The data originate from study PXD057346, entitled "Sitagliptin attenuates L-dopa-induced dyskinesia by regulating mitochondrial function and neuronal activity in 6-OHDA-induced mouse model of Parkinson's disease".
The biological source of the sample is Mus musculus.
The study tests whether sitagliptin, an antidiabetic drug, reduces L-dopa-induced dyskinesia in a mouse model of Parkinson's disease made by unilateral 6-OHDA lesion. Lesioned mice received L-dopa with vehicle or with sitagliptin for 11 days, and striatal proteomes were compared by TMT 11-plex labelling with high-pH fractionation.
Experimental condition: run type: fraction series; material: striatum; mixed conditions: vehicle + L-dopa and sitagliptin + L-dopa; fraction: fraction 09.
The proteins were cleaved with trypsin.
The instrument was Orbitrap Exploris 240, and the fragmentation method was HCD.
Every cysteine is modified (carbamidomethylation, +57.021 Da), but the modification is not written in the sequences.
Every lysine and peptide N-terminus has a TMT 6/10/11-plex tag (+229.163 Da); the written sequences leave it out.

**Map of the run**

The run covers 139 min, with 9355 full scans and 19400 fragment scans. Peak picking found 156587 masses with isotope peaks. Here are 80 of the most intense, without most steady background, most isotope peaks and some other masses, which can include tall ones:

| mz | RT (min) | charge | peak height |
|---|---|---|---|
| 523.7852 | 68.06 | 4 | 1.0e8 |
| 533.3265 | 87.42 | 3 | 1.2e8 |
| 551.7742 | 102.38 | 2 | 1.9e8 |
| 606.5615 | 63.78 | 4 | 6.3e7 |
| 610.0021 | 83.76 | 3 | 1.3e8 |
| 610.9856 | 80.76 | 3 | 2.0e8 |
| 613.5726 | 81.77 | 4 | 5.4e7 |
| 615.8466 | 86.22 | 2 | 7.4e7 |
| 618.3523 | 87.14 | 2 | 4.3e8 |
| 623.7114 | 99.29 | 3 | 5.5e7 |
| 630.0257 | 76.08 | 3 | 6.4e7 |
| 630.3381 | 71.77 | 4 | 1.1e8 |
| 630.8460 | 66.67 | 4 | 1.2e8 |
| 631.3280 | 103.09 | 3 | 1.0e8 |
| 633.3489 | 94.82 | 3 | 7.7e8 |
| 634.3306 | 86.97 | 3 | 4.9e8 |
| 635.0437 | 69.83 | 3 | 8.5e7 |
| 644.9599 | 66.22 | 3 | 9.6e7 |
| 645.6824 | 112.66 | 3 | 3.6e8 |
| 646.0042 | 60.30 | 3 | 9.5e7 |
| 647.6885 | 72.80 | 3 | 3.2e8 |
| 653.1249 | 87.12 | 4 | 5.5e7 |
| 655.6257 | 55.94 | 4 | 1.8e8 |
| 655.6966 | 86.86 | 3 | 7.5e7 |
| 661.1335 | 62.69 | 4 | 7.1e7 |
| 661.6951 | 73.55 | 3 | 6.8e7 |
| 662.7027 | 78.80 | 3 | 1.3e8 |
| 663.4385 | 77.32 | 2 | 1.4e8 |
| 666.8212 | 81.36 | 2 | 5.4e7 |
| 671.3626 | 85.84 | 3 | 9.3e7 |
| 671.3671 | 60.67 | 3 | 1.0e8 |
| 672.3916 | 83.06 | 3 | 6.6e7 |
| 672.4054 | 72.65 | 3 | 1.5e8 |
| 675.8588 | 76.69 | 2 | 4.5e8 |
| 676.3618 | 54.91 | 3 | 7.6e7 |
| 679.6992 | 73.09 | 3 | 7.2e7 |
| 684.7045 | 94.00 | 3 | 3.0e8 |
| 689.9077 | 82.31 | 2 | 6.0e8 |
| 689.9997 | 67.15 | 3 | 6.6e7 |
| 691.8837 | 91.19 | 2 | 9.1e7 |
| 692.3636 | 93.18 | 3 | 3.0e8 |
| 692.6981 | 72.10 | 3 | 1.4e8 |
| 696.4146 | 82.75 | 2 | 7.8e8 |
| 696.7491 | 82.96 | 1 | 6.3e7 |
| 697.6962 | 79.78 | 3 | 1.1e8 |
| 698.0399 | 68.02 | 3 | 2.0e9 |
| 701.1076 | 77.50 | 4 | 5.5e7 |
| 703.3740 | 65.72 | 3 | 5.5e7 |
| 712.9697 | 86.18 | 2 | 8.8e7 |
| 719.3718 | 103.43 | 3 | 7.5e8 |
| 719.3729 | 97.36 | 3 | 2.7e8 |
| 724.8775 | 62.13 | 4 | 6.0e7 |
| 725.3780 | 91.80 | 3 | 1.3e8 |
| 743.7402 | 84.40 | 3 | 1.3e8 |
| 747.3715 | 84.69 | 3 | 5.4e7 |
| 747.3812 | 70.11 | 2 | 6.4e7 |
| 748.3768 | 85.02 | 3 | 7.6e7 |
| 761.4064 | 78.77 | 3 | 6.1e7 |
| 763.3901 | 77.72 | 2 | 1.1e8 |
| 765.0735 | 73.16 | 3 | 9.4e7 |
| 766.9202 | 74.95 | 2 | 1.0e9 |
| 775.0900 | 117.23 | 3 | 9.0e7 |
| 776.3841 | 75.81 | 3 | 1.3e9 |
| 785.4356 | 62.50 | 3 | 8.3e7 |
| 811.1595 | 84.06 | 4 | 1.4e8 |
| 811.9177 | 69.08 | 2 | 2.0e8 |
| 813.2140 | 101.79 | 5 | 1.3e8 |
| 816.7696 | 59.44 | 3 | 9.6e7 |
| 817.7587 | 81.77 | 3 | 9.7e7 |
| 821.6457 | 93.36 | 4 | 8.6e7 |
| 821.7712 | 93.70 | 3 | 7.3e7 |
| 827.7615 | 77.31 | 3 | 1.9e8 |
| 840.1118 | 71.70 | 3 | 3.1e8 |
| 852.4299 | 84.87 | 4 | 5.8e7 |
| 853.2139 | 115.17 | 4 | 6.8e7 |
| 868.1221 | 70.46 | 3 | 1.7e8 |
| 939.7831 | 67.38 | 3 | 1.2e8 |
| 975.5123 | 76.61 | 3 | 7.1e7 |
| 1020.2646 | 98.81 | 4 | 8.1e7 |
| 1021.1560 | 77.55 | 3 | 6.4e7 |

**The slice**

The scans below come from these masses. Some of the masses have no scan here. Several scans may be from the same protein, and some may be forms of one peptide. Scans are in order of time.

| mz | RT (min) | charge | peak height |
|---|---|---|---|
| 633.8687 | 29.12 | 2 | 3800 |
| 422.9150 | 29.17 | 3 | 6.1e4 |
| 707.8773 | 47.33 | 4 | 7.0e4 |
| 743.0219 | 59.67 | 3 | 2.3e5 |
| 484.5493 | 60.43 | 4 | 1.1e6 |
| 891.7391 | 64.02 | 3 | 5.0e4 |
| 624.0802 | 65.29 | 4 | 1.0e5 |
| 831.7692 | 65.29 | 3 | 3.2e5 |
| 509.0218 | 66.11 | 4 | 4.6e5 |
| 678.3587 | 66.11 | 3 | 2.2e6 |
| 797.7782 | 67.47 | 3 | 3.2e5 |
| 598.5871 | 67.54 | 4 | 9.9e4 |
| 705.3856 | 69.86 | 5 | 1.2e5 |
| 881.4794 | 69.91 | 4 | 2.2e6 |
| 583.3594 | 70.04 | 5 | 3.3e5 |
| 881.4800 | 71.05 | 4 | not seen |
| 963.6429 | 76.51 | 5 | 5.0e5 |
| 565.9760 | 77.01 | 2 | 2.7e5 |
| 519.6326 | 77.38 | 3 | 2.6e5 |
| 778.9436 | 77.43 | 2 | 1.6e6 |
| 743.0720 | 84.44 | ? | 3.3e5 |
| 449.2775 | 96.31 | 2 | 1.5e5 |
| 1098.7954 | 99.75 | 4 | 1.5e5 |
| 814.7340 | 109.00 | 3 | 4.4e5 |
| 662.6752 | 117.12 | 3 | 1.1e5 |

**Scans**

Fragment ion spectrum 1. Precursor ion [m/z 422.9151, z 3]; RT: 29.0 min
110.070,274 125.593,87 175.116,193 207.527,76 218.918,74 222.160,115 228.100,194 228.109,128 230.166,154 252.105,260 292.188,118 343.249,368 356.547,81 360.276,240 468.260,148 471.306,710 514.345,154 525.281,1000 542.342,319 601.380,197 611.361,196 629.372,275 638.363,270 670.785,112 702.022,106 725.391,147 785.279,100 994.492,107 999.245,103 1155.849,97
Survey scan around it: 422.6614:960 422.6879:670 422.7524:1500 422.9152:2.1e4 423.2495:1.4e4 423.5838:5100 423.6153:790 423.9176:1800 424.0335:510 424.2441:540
Call: IQASLGGHVR
Assignment confidence: 99%
From: Long-chain-fatty-acid--CoA ligase 6 (Acsl6, Q91WC3)
Peak annotations: y5 525.281, b2 471.306, b1 343.249, b3 542.342, b4 629.372, imm. H 110.070, y6 638.363, int(GGH) 252.105, a4 601.380, b4-H2O 611.361, y1 175.116, a3 514.345, tag ion 230.166, y4 468.260, y7 725.391

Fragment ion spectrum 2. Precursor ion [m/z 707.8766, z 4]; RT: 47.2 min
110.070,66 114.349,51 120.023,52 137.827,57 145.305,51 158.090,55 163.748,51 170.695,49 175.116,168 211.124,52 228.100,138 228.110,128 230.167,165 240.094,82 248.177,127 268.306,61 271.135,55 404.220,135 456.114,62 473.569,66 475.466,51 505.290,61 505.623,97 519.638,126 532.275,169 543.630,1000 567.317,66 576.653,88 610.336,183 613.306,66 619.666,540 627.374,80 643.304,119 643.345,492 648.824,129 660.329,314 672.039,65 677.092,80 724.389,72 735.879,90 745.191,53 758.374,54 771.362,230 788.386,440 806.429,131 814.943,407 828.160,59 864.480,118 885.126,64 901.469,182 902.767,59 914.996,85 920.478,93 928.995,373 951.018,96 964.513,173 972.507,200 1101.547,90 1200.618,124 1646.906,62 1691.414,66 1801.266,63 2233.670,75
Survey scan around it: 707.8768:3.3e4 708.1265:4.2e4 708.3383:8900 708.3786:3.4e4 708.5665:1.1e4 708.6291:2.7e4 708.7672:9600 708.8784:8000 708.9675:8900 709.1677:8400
Call: DRELGLKNEDVEALQQQQTR
Assignment confidence: 99%
From: RILP-like protein 1 (Rilpl1, Q9JJC6)
Peak annotations: b10+++ 543.630, b12+++ 619.666, b13+++ 643.345, y6 788.386, b10++ 814.943, b12++ 928.995, y5 660.329, y6-NH3 771.362, y8 972.507, y7 901.469, b13++ 964.513, y4 532.275, y1 175.116, tag ion 230.167, y3 404.220, b10-NH3++ 806.429, y10 1200.618, y5-NH3 643.304, b11++ 864.480, b9+++ isotope 505.623, b12-NH3++ 920.478, y9 1101.547, b11+++ 576.653, b7-NH3++ 627.374, b3-NH3 613.306, b9+++ 505.290, y1-NH3 158.090

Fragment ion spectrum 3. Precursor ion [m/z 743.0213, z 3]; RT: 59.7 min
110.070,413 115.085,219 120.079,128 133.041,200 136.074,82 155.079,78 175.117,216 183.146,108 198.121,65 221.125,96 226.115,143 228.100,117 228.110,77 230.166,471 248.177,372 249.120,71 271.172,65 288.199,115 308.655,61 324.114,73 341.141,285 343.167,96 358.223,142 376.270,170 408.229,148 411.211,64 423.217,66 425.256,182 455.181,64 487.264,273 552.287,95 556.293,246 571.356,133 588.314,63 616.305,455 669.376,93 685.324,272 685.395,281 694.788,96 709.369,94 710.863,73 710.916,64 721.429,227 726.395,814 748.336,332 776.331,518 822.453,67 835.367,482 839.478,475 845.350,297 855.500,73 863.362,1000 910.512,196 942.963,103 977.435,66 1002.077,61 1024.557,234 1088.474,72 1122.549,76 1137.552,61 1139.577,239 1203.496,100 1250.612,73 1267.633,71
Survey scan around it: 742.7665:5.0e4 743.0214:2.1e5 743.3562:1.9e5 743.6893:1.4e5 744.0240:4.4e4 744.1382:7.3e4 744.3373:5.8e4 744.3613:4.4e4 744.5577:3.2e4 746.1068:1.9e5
Call: QEECSPQDNALGLMHLR
Assignment confidence: 99%
From: WD repeat and FYVE domain-containing protein 3 (Wdfy3, Q6VNB8)
Peak annotations: b5 863.362, y6 726.395, b4 776.331, a5 835.367, y7 839.478, tag ion 230.166, b3 616.305, imm. H 110.070, a4 748.336, b5-H2O 845.350, int(PQD) 341.141, b2 487.264, y4 556.293, y10 1139.577, y9 1024.557, y1 175.117, imm. C(cam) 133.041, y8 910.512, y3 425.256, y3-NH3 408.229, int(PQ) 226.115, b1 358.223, y2 288.199, b8 1203.496, y6-NH3 709.369, y5 669.376, y10-NH3 1122.549, y11-NH3 1250.612, b7 1088.474, y11 1267.633, y7-NH3 822.453, y2-NH3 271.172, int(PQ-CO) 198.121, int(PQDN) 455.181, a3 588.314

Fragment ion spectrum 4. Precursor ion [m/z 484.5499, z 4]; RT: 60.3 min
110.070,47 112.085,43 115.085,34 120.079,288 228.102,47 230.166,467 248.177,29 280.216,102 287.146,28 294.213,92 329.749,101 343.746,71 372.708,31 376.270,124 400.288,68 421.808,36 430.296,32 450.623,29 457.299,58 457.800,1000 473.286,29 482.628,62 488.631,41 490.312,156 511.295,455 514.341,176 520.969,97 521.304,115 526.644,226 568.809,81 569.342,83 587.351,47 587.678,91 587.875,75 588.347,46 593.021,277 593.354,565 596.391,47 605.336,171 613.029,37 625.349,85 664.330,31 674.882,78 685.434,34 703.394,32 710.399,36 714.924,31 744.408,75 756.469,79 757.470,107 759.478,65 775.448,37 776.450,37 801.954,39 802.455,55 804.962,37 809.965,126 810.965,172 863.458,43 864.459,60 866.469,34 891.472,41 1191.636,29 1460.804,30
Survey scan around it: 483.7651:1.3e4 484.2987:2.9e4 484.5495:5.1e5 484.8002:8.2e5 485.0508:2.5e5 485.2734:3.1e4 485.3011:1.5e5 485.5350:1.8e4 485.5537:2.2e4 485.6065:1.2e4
Call: KVLDIFRDNK
Assignment confidence: 99%
From: Deoxynucleoside triphosphate triphosphohydrolase SAMHD1 (Samhd1, Q60710)
Peak annotations: b4++ 457.800, tag ion 230.166, y6++ 511.295, imm. F 120.079, b5++ 514.341, y3 605.336, y2 490.312, y1 376.270, b1++ 294.213, y8++ 625.349, y7++ 568.809, y9++ 674.882, y4-NH3 744.408, b6++ 587.875, b2++ 343.746, b3++ 400.288, b8+++ 482.628, imm. R-NH3 112.085, y5-NH3 891.472, y4-NH3++ 372.708, b8-NH3++ 714.924, y2-NH3 473.286

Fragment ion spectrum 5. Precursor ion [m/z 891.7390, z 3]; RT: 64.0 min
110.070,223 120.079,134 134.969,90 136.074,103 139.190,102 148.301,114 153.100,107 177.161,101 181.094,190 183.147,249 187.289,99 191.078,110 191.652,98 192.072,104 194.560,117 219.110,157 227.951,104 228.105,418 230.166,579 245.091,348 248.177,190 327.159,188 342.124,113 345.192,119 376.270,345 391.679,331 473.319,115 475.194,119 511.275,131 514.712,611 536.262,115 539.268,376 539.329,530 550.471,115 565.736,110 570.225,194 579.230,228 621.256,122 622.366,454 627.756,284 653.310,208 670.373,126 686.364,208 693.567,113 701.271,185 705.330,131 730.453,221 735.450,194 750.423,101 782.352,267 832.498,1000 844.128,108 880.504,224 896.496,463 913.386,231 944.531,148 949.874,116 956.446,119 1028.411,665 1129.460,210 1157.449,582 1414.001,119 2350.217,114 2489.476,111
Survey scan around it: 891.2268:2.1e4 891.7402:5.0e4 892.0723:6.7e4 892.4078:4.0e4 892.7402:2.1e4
Call: no confident match

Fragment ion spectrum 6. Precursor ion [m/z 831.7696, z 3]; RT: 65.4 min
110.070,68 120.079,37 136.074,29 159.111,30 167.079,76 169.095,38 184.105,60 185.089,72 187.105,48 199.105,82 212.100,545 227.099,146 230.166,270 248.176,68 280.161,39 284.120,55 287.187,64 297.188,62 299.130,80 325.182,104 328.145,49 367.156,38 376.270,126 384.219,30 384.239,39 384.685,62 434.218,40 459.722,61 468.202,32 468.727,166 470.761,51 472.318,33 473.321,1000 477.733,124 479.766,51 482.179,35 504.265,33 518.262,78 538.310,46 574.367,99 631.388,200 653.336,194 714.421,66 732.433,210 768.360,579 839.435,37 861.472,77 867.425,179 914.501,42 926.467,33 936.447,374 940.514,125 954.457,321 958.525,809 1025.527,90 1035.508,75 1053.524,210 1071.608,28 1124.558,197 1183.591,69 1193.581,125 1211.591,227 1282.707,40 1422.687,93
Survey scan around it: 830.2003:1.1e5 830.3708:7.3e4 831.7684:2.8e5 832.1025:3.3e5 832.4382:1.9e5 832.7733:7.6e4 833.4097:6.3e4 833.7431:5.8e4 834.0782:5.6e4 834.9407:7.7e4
Call: GPPGDDVSVASPNIPETGTPK
Assignment confidence: 99%
From: HBS1-like protein (Hbs1l, Q69ZS7)
Peak annotations: y2 473.321, y7 958.525, b6 768.360, int(PN) 212.100, b8-H2O 936.447, b8 954.457, tag ion 230.166, b11 1211.591, b9 1053.524, y5 732.433, y4 631.388, b10 1124.558, b5 653.336, b7 867.425, int(PE) 227.099, y1 376.270, b11-H2O 1193.581, y7-H2O 940.514, int(PNI) 325.182, y3 574.367, b13 1422.687, a9 1025.527, int(TP) 199.105, int(SPN) 299.130, y6 861.472, int(SP-H2O) 167.079, b9-H2O 1035.508, int(SP) 185.089, a11 1183.591, y5-H2O 714.421, b1 287.187, int(PN-CO) 184.105, y7++ 479.766, y7-H2O++ 470.761, int(PET) 328.145, int(VS) 187.105, b4 538.310, y10 1282.707, b2 384.239, int(VS-H2O) 169.095, int(PPGD) 367.156, a7 839.435, int(PPGDD) 482.179, a8 926.467, int(VS-CO) 159.111, y8 1071.608

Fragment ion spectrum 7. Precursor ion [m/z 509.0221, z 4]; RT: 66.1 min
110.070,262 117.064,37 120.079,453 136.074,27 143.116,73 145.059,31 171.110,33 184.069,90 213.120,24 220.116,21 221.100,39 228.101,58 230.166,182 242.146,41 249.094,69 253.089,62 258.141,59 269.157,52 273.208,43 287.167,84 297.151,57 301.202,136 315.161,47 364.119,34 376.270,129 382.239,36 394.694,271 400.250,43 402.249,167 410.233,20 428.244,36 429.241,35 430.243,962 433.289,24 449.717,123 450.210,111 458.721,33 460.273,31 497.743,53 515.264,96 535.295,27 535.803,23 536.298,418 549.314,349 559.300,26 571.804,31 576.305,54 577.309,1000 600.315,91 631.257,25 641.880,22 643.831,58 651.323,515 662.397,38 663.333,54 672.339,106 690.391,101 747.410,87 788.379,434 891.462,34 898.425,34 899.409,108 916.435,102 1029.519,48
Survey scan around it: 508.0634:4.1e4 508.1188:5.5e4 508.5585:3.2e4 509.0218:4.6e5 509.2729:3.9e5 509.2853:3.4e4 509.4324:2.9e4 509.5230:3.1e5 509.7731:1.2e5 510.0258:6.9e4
Call: AEFLGSGLLQHDCK
Assignment confidence: 99%
From: Long-chain-fatty-acid--CoA ligase 6 (Acsl6, Q91WC3)
Peak annotations: b3 577.309, b2 430.243, y3 651.323, imm. F 120.079, y4 788.379, y2 536.298, a3 549.314, y4++ 394.694, imm. H 110.070, tag ion 230.166, a2 402.249, b1 301.202, y1 376.270, y5-H2O++ 449.717, y5-NH3++ 450.210, y5-NH3 899.409, y10++ 672.339, y5 916.435, b4 690.391, y6++ 515.264, y8++ 600.315, b5 747.410, int(LG-CO) 143.116, int(HD) 253.089, int(LGS) 258.141, y9++ 643.831, y10-H2O++ 663.333, y6 1029.519, int(LGSG) 315.161, a1 273.208, int(LQ) 242.146, a4 662.397, int(GS-CO) 117.064, b7 891.462, y5-H2O 898.425, int(LG) 171.110, y5++ 458.721, y7++ 571.804, int(GS) 145.059, b3-H2O 559.300

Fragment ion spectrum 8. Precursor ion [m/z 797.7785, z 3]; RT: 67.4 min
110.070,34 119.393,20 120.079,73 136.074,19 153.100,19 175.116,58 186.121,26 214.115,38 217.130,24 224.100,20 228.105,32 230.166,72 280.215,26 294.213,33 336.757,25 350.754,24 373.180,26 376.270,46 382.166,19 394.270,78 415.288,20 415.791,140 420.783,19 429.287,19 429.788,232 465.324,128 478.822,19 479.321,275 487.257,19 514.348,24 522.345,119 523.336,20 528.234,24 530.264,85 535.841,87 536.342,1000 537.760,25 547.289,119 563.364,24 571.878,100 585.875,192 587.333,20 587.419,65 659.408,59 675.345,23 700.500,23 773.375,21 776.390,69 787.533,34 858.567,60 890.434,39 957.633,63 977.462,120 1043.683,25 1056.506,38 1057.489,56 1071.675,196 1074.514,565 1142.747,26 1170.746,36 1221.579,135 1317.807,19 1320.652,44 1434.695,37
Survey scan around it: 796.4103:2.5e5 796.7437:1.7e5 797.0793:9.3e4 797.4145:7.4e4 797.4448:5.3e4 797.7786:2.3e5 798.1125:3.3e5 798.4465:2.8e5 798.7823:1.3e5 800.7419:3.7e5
Call: KISAVNVFPSNTQPFQR
Assignment confidence: 99%
From: WD repeat and FYVE domain-containing protein 3 (Wdfy3, Q6VNB8)
Peak annotations: b6++ 536.342, y9 1074.514, b5++ 479.321, b4++ 429.788, b6 1071.675, b7++ 585.875, y10 1221.579, y8 977.462, y4 547.289, y4-NH3 530.264, b3++ 394.270, imm. F 120.079, tag ion 230.166, y6 776.390, b1 587.419, b5 957.633, b4 858.567, b8++ 659.408, y1 175.116, y9-NH3 1057.489, y11 1320.652, y7 890.434, y9-H2O 1056.506, int(VN) 214.115, y12 1434.695, b7 1170.746, b3 787.533, b1++ 294.213, int(QPF) 373.180, a7 1142.747, int(VN-CO) 186.121, y9++ 537.760, a6 1043.683, int(PSNTQ) 528.234, b2++ 350.754, b2 700.500, y5 675.345, b8 1317.807, b4-H2O++ 420.783

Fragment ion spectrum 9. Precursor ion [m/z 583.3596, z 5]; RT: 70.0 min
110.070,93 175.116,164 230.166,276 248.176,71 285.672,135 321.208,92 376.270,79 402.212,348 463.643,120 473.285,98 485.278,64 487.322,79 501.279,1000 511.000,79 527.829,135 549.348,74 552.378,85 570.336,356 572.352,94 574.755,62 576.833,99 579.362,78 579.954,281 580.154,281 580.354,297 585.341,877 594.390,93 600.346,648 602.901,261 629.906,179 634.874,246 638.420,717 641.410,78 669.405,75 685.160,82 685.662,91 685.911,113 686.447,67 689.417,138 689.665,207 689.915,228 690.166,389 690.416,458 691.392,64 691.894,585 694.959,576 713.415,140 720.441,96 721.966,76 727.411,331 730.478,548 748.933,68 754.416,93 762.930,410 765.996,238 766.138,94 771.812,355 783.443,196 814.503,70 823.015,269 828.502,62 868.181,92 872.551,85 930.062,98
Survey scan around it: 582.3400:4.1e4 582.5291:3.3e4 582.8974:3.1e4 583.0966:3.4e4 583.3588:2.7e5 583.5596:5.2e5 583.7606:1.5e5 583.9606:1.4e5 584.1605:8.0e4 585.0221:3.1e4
Call: not identified

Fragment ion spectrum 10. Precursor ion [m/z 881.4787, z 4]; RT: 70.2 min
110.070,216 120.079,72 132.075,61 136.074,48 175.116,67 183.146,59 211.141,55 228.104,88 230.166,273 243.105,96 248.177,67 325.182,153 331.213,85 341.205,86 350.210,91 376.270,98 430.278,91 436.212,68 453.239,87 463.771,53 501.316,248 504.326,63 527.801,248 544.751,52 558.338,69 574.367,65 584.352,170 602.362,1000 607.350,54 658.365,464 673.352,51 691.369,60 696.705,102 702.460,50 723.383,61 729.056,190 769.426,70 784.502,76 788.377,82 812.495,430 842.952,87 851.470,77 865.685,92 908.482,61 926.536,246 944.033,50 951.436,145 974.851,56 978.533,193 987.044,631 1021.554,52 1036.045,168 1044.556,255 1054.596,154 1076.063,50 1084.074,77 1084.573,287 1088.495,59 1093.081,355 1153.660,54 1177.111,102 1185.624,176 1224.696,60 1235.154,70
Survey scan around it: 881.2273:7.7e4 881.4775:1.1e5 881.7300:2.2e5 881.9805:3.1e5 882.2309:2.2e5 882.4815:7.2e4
Call: TVATPLNQVANPN[+0.9840]SAIFGGARPREEVVQK
Assignment confidence: 98%
From: Eukaryotic translation initiation factor 4H (Eif4h, Q9WUK2)
Peak annotations: b4 602.362, y16++ 987.044, y16+++ 658.365, b6 812.495, y18++ 1093.081, y18-NH3++ 1084.573, tag ion 230.166, y17++ 1044.556, b3 501.316, b7 926.536, y16-NH3++ 978.533, y18+++ 729.056, y20++ 1185.624, b4-H2O 584.352, y17-NH3++ 1036.045, b8 1054.596, int(PLN) 325.182, y20-NH3++ 1177.111, y17+++ 696.705, y1 376.270, int(NQ) 243.105, b2 430.278, int(PLNQ) 453.239, y13-NH3++ 842.952, b1 331.213, y18-H2O++ 1084.074, y13++ 851.470, a6 784.502, imm. F 120.079, y21++ 1235.154, y12-NH3++ 769.426, a4 574.367, y2 504.326, b10 1224.696, int(PL-CO) 183.146, int(PL) 211.141, y8++ 607.350, b9 1153.660, y4 702.460

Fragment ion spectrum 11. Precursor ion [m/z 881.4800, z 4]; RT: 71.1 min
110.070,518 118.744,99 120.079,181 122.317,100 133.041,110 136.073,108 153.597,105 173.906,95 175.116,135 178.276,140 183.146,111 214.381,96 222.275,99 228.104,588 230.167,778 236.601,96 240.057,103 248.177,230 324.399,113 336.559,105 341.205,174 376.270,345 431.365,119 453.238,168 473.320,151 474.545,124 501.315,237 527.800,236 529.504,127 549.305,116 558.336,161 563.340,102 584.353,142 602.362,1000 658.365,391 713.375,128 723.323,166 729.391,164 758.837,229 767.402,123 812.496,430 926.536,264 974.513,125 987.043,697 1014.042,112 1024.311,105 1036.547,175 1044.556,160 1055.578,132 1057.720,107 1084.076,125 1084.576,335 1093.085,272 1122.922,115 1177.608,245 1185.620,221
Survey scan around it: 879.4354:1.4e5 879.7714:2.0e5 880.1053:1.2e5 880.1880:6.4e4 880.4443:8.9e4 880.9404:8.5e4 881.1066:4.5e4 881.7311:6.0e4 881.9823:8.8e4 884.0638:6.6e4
Same precursor as scan 10. The peaks in common include that scan's b6, b7, y1, y16++, y16+++, y17++, y18++ and y20++.
Call: TVATPLNQVANPN[+0.9840]SAIFGGARPREEVVQK
Assignment confidence: 85%
From: Eukaryotic translation initiation factor 4H (Eif4h, Q9WUK2)
Peak annotations: b4 602.362, tag ion 230.167, y16++ 987.043, b6 812.496, y16+++ 658.365, y1 376.270, y18-NH3++ 1084.576, y18++ 1093.085, b7 926.536, b3 501.315, y20++ 1185.620, imm. F 120.079, int(PLNQ) 453.238, y17++ 1044.556, a3 473.320, b4-H2O 584.353, y25+++ 974.513, y18-H2O++ 1084.076

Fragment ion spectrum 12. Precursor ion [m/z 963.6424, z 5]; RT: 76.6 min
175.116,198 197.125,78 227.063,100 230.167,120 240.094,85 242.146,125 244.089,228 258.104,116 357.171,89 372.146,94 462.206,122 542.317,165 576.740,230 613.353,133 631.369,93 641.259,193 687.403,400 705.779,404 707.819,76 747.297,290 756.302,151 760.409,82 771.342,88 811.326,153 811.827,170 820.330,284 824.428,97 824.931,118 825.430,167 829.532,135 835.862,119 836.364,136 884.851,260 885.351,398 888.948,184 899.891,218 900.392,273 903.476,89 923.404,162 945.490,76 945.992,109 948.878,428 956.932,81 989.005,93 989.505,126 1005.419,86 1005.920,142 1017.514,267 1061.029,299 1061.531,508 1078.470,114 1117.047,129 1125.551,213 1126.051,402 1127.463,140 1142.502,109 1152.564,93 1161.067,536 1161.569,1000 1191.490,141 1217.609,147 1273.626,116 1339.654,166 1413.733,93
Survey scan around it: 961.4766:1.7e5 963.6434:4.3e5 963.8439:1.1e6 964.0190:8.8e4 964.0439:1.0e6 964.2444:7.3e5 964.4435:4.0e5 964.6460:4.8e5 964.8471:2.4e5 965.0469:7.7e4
Call: SRS[+79.9663]APDGGDEETQEQLQDQIAESGSIEEEEKTDNATLLR
Assignment confidence: 60%
Alternative assignments: S[+79.9663]RSAPDGGDEETQEQLQDQIAESGSIEEEEKTDNATLLR, probability 35%
Positional isomers that this scan does not fully resolve.
From: WD repeat and FYVE domain-containing protein 3 (Wdfy3, Q6VNB8)
Peak annotations for the first candidate: y19++ isotope 1161.569, y19++ 1161.067, y17++ isotope 1061.531, b15++ 948.878, b11++ 705.779, y18++ isotope 1126.051, y6 687.403, b14++ isotope 885.351, y17++ 1061.029, b12-H2O++ 747.297, b13++ 820.330, b15-H3PO4++ isotope 900.392, y16++ 1017.514, b14++ 884.851, b9++ 576.740, int(QD) 244.089, b15-H3PO4++ 899.891, y18++ 1125.551, y1 175.116, b10++ 641.259, y13++ 888.948, b13-H2O++ isotope 811.827, b6-H3PO4 825.430, b3-H3PO4 542.317, b6 923.404, b13-H2O++ 811.326, b12++ 756.302, y20++ 1217.609, b16++ isotope 1005.920, b14-H3PO4++ isotope 836.364, b4-H3PO4 613.353, y18-NH3++ 1117.047, y15++ isotope 989.505, int(QL) 242.146, b6++ 462.206, tag ion 230.167, b14-H3PO4++ 835.862, y12++ isotope 824.931, int(QE) 258.104, y14++ isotope 945.992, y12++ 824.428, int(QDQ) 372.146, y19-NH3++ 1152.564, y15++ 989.005, int(LQD) 357.171, y8 903.476, b13-H3PO4++ 771.342, b16++ 1005.419, int(QE-H2O) 240.094, y14++ 945.490

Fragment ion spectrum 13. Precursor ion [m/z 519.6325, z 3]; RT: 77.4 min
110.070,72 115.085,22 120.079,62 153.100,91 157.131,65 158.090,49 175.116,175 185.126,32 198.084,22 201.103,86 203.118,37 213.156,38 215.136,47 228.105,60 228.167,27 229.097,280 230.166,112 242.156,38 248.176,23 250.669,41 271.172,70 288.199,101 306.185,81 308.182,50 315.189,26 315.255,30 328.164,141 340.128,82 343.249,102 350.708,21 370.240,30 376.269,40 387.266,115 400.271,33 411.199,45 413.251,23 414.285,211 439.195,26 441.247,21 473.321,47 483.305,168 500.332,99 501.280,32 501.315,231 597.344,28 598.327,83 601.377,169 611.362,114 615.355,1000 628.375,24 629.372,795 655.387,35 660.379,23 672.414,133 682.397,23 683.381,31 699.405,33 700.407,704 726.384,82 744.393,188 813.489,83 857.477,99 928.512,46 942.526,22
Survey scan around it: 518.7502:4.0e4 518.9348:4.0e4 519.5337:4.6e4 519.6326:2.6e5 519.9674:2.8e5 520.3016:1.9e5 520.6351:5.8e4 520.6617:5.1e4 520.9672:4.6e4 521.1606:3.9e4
Call: LASQALEPMVLR
Assignment confidence: 99%
From: WD repeat and FYVE domain-containing protein 3 (Wdfy3, Q6VNB8)
Peak annotations: y5 615.355, b4 629.372, b5 700.407, int(PM) 229.097, b3 501.315, b2 414.285, y6 744.393, y1 175.116, a4 601.377, b3-H2O 483.305, int(PMV) 328.164, a5 672.414, y3 387.266, b4-H2O 611.362, tag ion 230.166, b1 343.249, y2 288.199, y7 857.477, int(PM-CO) 201.103, b6 813.489, y5-NH3 598.327, y6-H2O 726.384, y2-NH3 271.172, int(AL-CO) 157.131, y5++ 308.182, y1-NH3 158.090, a3 473.321, y8 928.512, int(VL) 213.156, y4-NH3 501.280, int(AL) 185.126, b5-NH3 683.381, a1 315.255, y3-NH3 370.240, b5-H2O 682.397, b7 942.526, int(PMVL) 441.247

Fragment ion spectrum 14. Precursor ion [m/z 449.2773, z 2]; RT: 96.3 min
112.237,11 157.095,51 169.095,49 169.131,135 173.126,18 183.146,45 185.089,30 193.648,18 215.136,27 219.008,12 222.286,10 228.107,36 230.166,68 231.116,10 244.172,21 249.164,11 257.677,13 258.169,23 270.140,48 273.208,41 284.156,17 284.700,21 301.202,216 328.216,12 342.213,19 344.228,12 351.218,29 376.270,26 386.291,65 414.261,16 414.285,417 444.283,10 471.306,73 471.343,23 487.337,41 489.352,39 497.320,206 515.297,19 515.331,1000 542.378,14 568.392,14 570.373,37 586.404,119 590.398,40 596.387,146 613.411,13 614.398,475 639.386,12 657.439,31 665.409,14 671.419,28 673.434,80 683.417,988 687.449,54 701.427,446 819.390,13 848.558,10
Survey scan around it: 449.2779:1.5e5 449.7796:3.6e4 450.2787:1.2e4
Call: none found

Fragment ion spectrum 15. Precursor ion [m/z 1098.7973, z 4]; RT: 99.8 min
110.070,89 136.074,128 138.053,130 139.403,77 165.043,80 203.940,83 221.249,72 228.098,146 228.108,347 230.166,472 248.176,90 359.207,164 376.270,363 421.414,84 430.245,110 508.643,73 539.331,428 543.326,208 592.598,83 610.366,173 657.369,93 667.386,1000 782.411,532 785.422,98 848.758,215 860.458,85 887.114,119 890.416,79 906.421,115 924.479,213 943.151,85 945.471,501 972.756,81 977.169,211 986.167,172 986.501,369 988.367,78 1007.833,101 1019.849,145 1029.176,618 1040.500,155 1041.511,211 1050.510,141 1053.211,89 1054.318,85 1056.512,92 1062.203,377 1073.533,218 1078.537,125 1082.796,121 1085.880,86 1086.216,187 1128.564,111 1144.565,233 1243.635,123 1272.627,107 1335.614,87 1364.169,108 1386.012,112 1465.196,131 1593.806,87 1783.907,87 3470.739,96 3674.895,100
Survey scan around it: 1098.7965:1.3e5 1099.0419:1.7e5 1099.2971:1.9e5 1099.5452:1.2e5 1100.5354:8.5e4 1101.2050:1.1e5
Call: EAINQGM[+15.9949]DEELERDEKVFLLGEEVAQYDGAYK
Assignment confidence: 90%
From: Pyruvate dehydrogenase E1 component subunit beta, mitochondrial (Pdhb, Q9D051)
Peak annotations: y4 667.386, y5 782.411, y6 945.471, tag ion 230.166, y2 539.331, y1 376.270, y8 1144.565, y7 1073.533, b3 543.326, y3 610.366, b1 359.207, b8-CH4SO 1040.500, b23+++ 1050.510, imm. Y 136.074, y9 1243.635, precursor-CH4SO++++ 1082.796, b2 430.245, b5 785.422, b4 657.369, y7-NH3 1056.512

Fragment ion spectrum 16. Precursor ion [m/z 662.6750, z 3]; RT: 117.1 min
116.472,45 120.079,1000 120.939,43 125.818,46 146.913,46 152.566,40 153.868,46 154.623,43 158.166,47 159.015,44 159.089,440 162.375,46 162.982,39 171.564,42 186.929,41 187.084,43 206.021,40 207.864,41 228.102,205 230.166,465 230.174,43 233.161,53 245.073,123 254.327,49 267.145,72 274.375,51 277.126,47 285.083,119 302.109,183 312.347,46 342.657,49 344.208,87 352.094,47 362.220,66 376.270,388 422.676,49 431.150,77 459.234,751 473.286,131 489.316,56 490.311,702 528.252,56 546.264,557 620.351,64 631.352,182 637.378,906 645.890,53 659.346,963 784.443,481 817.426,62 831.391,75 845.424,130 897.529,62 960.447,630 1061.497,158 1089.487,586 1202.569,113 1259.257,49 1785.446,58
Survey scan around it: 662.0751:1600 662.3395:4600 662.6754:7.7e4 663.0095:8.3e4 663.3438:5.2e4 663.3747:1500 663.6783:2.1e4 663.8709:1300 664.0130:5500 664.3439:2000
Call: NN[+0.9840]SIWDELFFNK
Assignment confidence: 90%
Alternative assignments: N[+0.9840]NSIWDELFFNK, probability 5%
Positional isomers that this scan does not fully resolve.
From: Long-chain-fatty-acid--CoA ligase 6 (Acsl6, Q91WC3)
Peak annotations for the first candidate: imm. F 120.079, b4 659.346, y3 637.378, b2 459.234, y2 490.311, b6 960.447, b7 1089.487, b3 546.264, y4 784.443, tag ion 230.166, imm. W 159.089, y1 376.270, int(WD) 302.109, a4 631.352, a7 1061.497, y2-NH3 473.286, b5 845.424, int(DE) 245.073, b8 1202.569, b1 344.208, int(WDE) 431.150, y3-NH3 620.351, y5 897.529, a5 817.426, b3-H2O 528.252

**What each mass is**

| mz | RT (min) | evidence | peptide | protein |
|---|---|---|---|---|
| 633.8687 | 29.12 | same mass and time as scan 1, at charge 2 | IQASLGGHVR | Acsl6 |
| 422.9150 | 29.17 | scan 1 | IQASLGGHVR | Acsl6 |
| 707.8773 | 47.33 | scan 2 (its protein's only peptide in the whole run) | DRELGLKNEDVEALQQQQTR | Rilpl1 (rests on one peptide) |
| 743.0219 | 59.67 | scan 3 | QEECSPQDNALGLMHLR | Wdfy3 |
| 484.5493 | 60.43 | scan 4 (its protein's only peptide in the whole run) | KVLDIFRDNK | Samhd1 (rests on one peptide) |
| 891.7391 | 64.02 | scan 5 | unlabelled | - |
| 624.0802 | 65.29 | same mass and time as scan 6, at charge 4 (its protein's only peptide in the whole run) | GPPGDDVSVASPNIPETGTPK | Hbs1l (rests on one peptide) |
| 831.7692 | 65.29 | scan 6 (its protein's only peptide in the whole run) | GPPGDDVSVASPNIPETGTPK | Hbs1l (rests on one peptide) |
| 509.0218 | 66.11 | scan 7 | AEFLGSGLLQHDCK | Acsl6 |
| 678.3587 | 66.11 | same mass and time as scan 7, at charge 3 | AEFLGSGLLQHDCK | Acsl6 |
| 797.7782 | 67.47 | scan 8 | KISAVNVFPSNTQPFQR | Wdfy3 |
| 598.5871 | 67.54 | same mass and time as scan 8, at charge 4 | KISAVNVFPSNTQPFQR | Wdfy3 |
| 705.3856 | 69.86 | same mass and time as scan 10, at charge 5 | TVATPLNQVANPN[+0.9840]SAIFGGARPREEVVQK | Eif4h |
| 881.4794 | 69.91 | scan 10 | TVATPLNQVANPN[+0.9840]SAIFGGARPREEVVQK | Eif4h |
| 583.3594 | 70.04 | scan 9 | unlabelled | - |
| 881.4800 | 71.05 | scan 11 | TVATPLNQVANPN[+0.9840]SAIFGGARPREEVVQK | Eif4h |
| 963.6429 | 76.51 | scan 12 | SRS[+79.9663]APDGGDEETQEQLQDQIAESGSIEEEEKTDNATLLR (site uncertain) | Wdfy3 |
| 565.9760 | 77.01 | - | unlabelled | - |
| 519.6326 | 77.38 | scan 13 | LASQALEPMVLR | Wdfy3 |
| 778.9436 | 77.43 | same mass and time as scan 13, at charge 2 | LASQALEPMVLR | Wdfy3 |
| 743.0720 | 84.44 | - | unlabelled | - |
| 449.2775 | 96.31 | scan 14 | unlabelled | - |
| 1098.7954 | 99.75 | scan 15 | EAINQGM[+15.9949]DEELERDEKVFLLGEEVAQYDGAYK | Pdhb |
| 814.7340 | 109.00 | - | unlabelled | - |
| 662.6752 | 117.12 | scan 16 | NN[+0.9840]SIWDELFFNK (site uncertain) | Acsl6 |

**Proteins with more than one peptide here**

- Scans 1, 7 and 16: 3 peptides of Long-chain-fatty-acid--CoA ligase 6 (Acsl6, Q91WC3). These scans cover residues 130-143 and 408-429 of its 697 residues.
- Scans 3, 8, 12 and 13: 4 peptides of WD repeat and FYVE domain-containing protein 3 (Wdfy3, Q6VNB8). These scans cover residues 13-29, 730-746, 930-941 and 2472-2510 of its 3508 residues.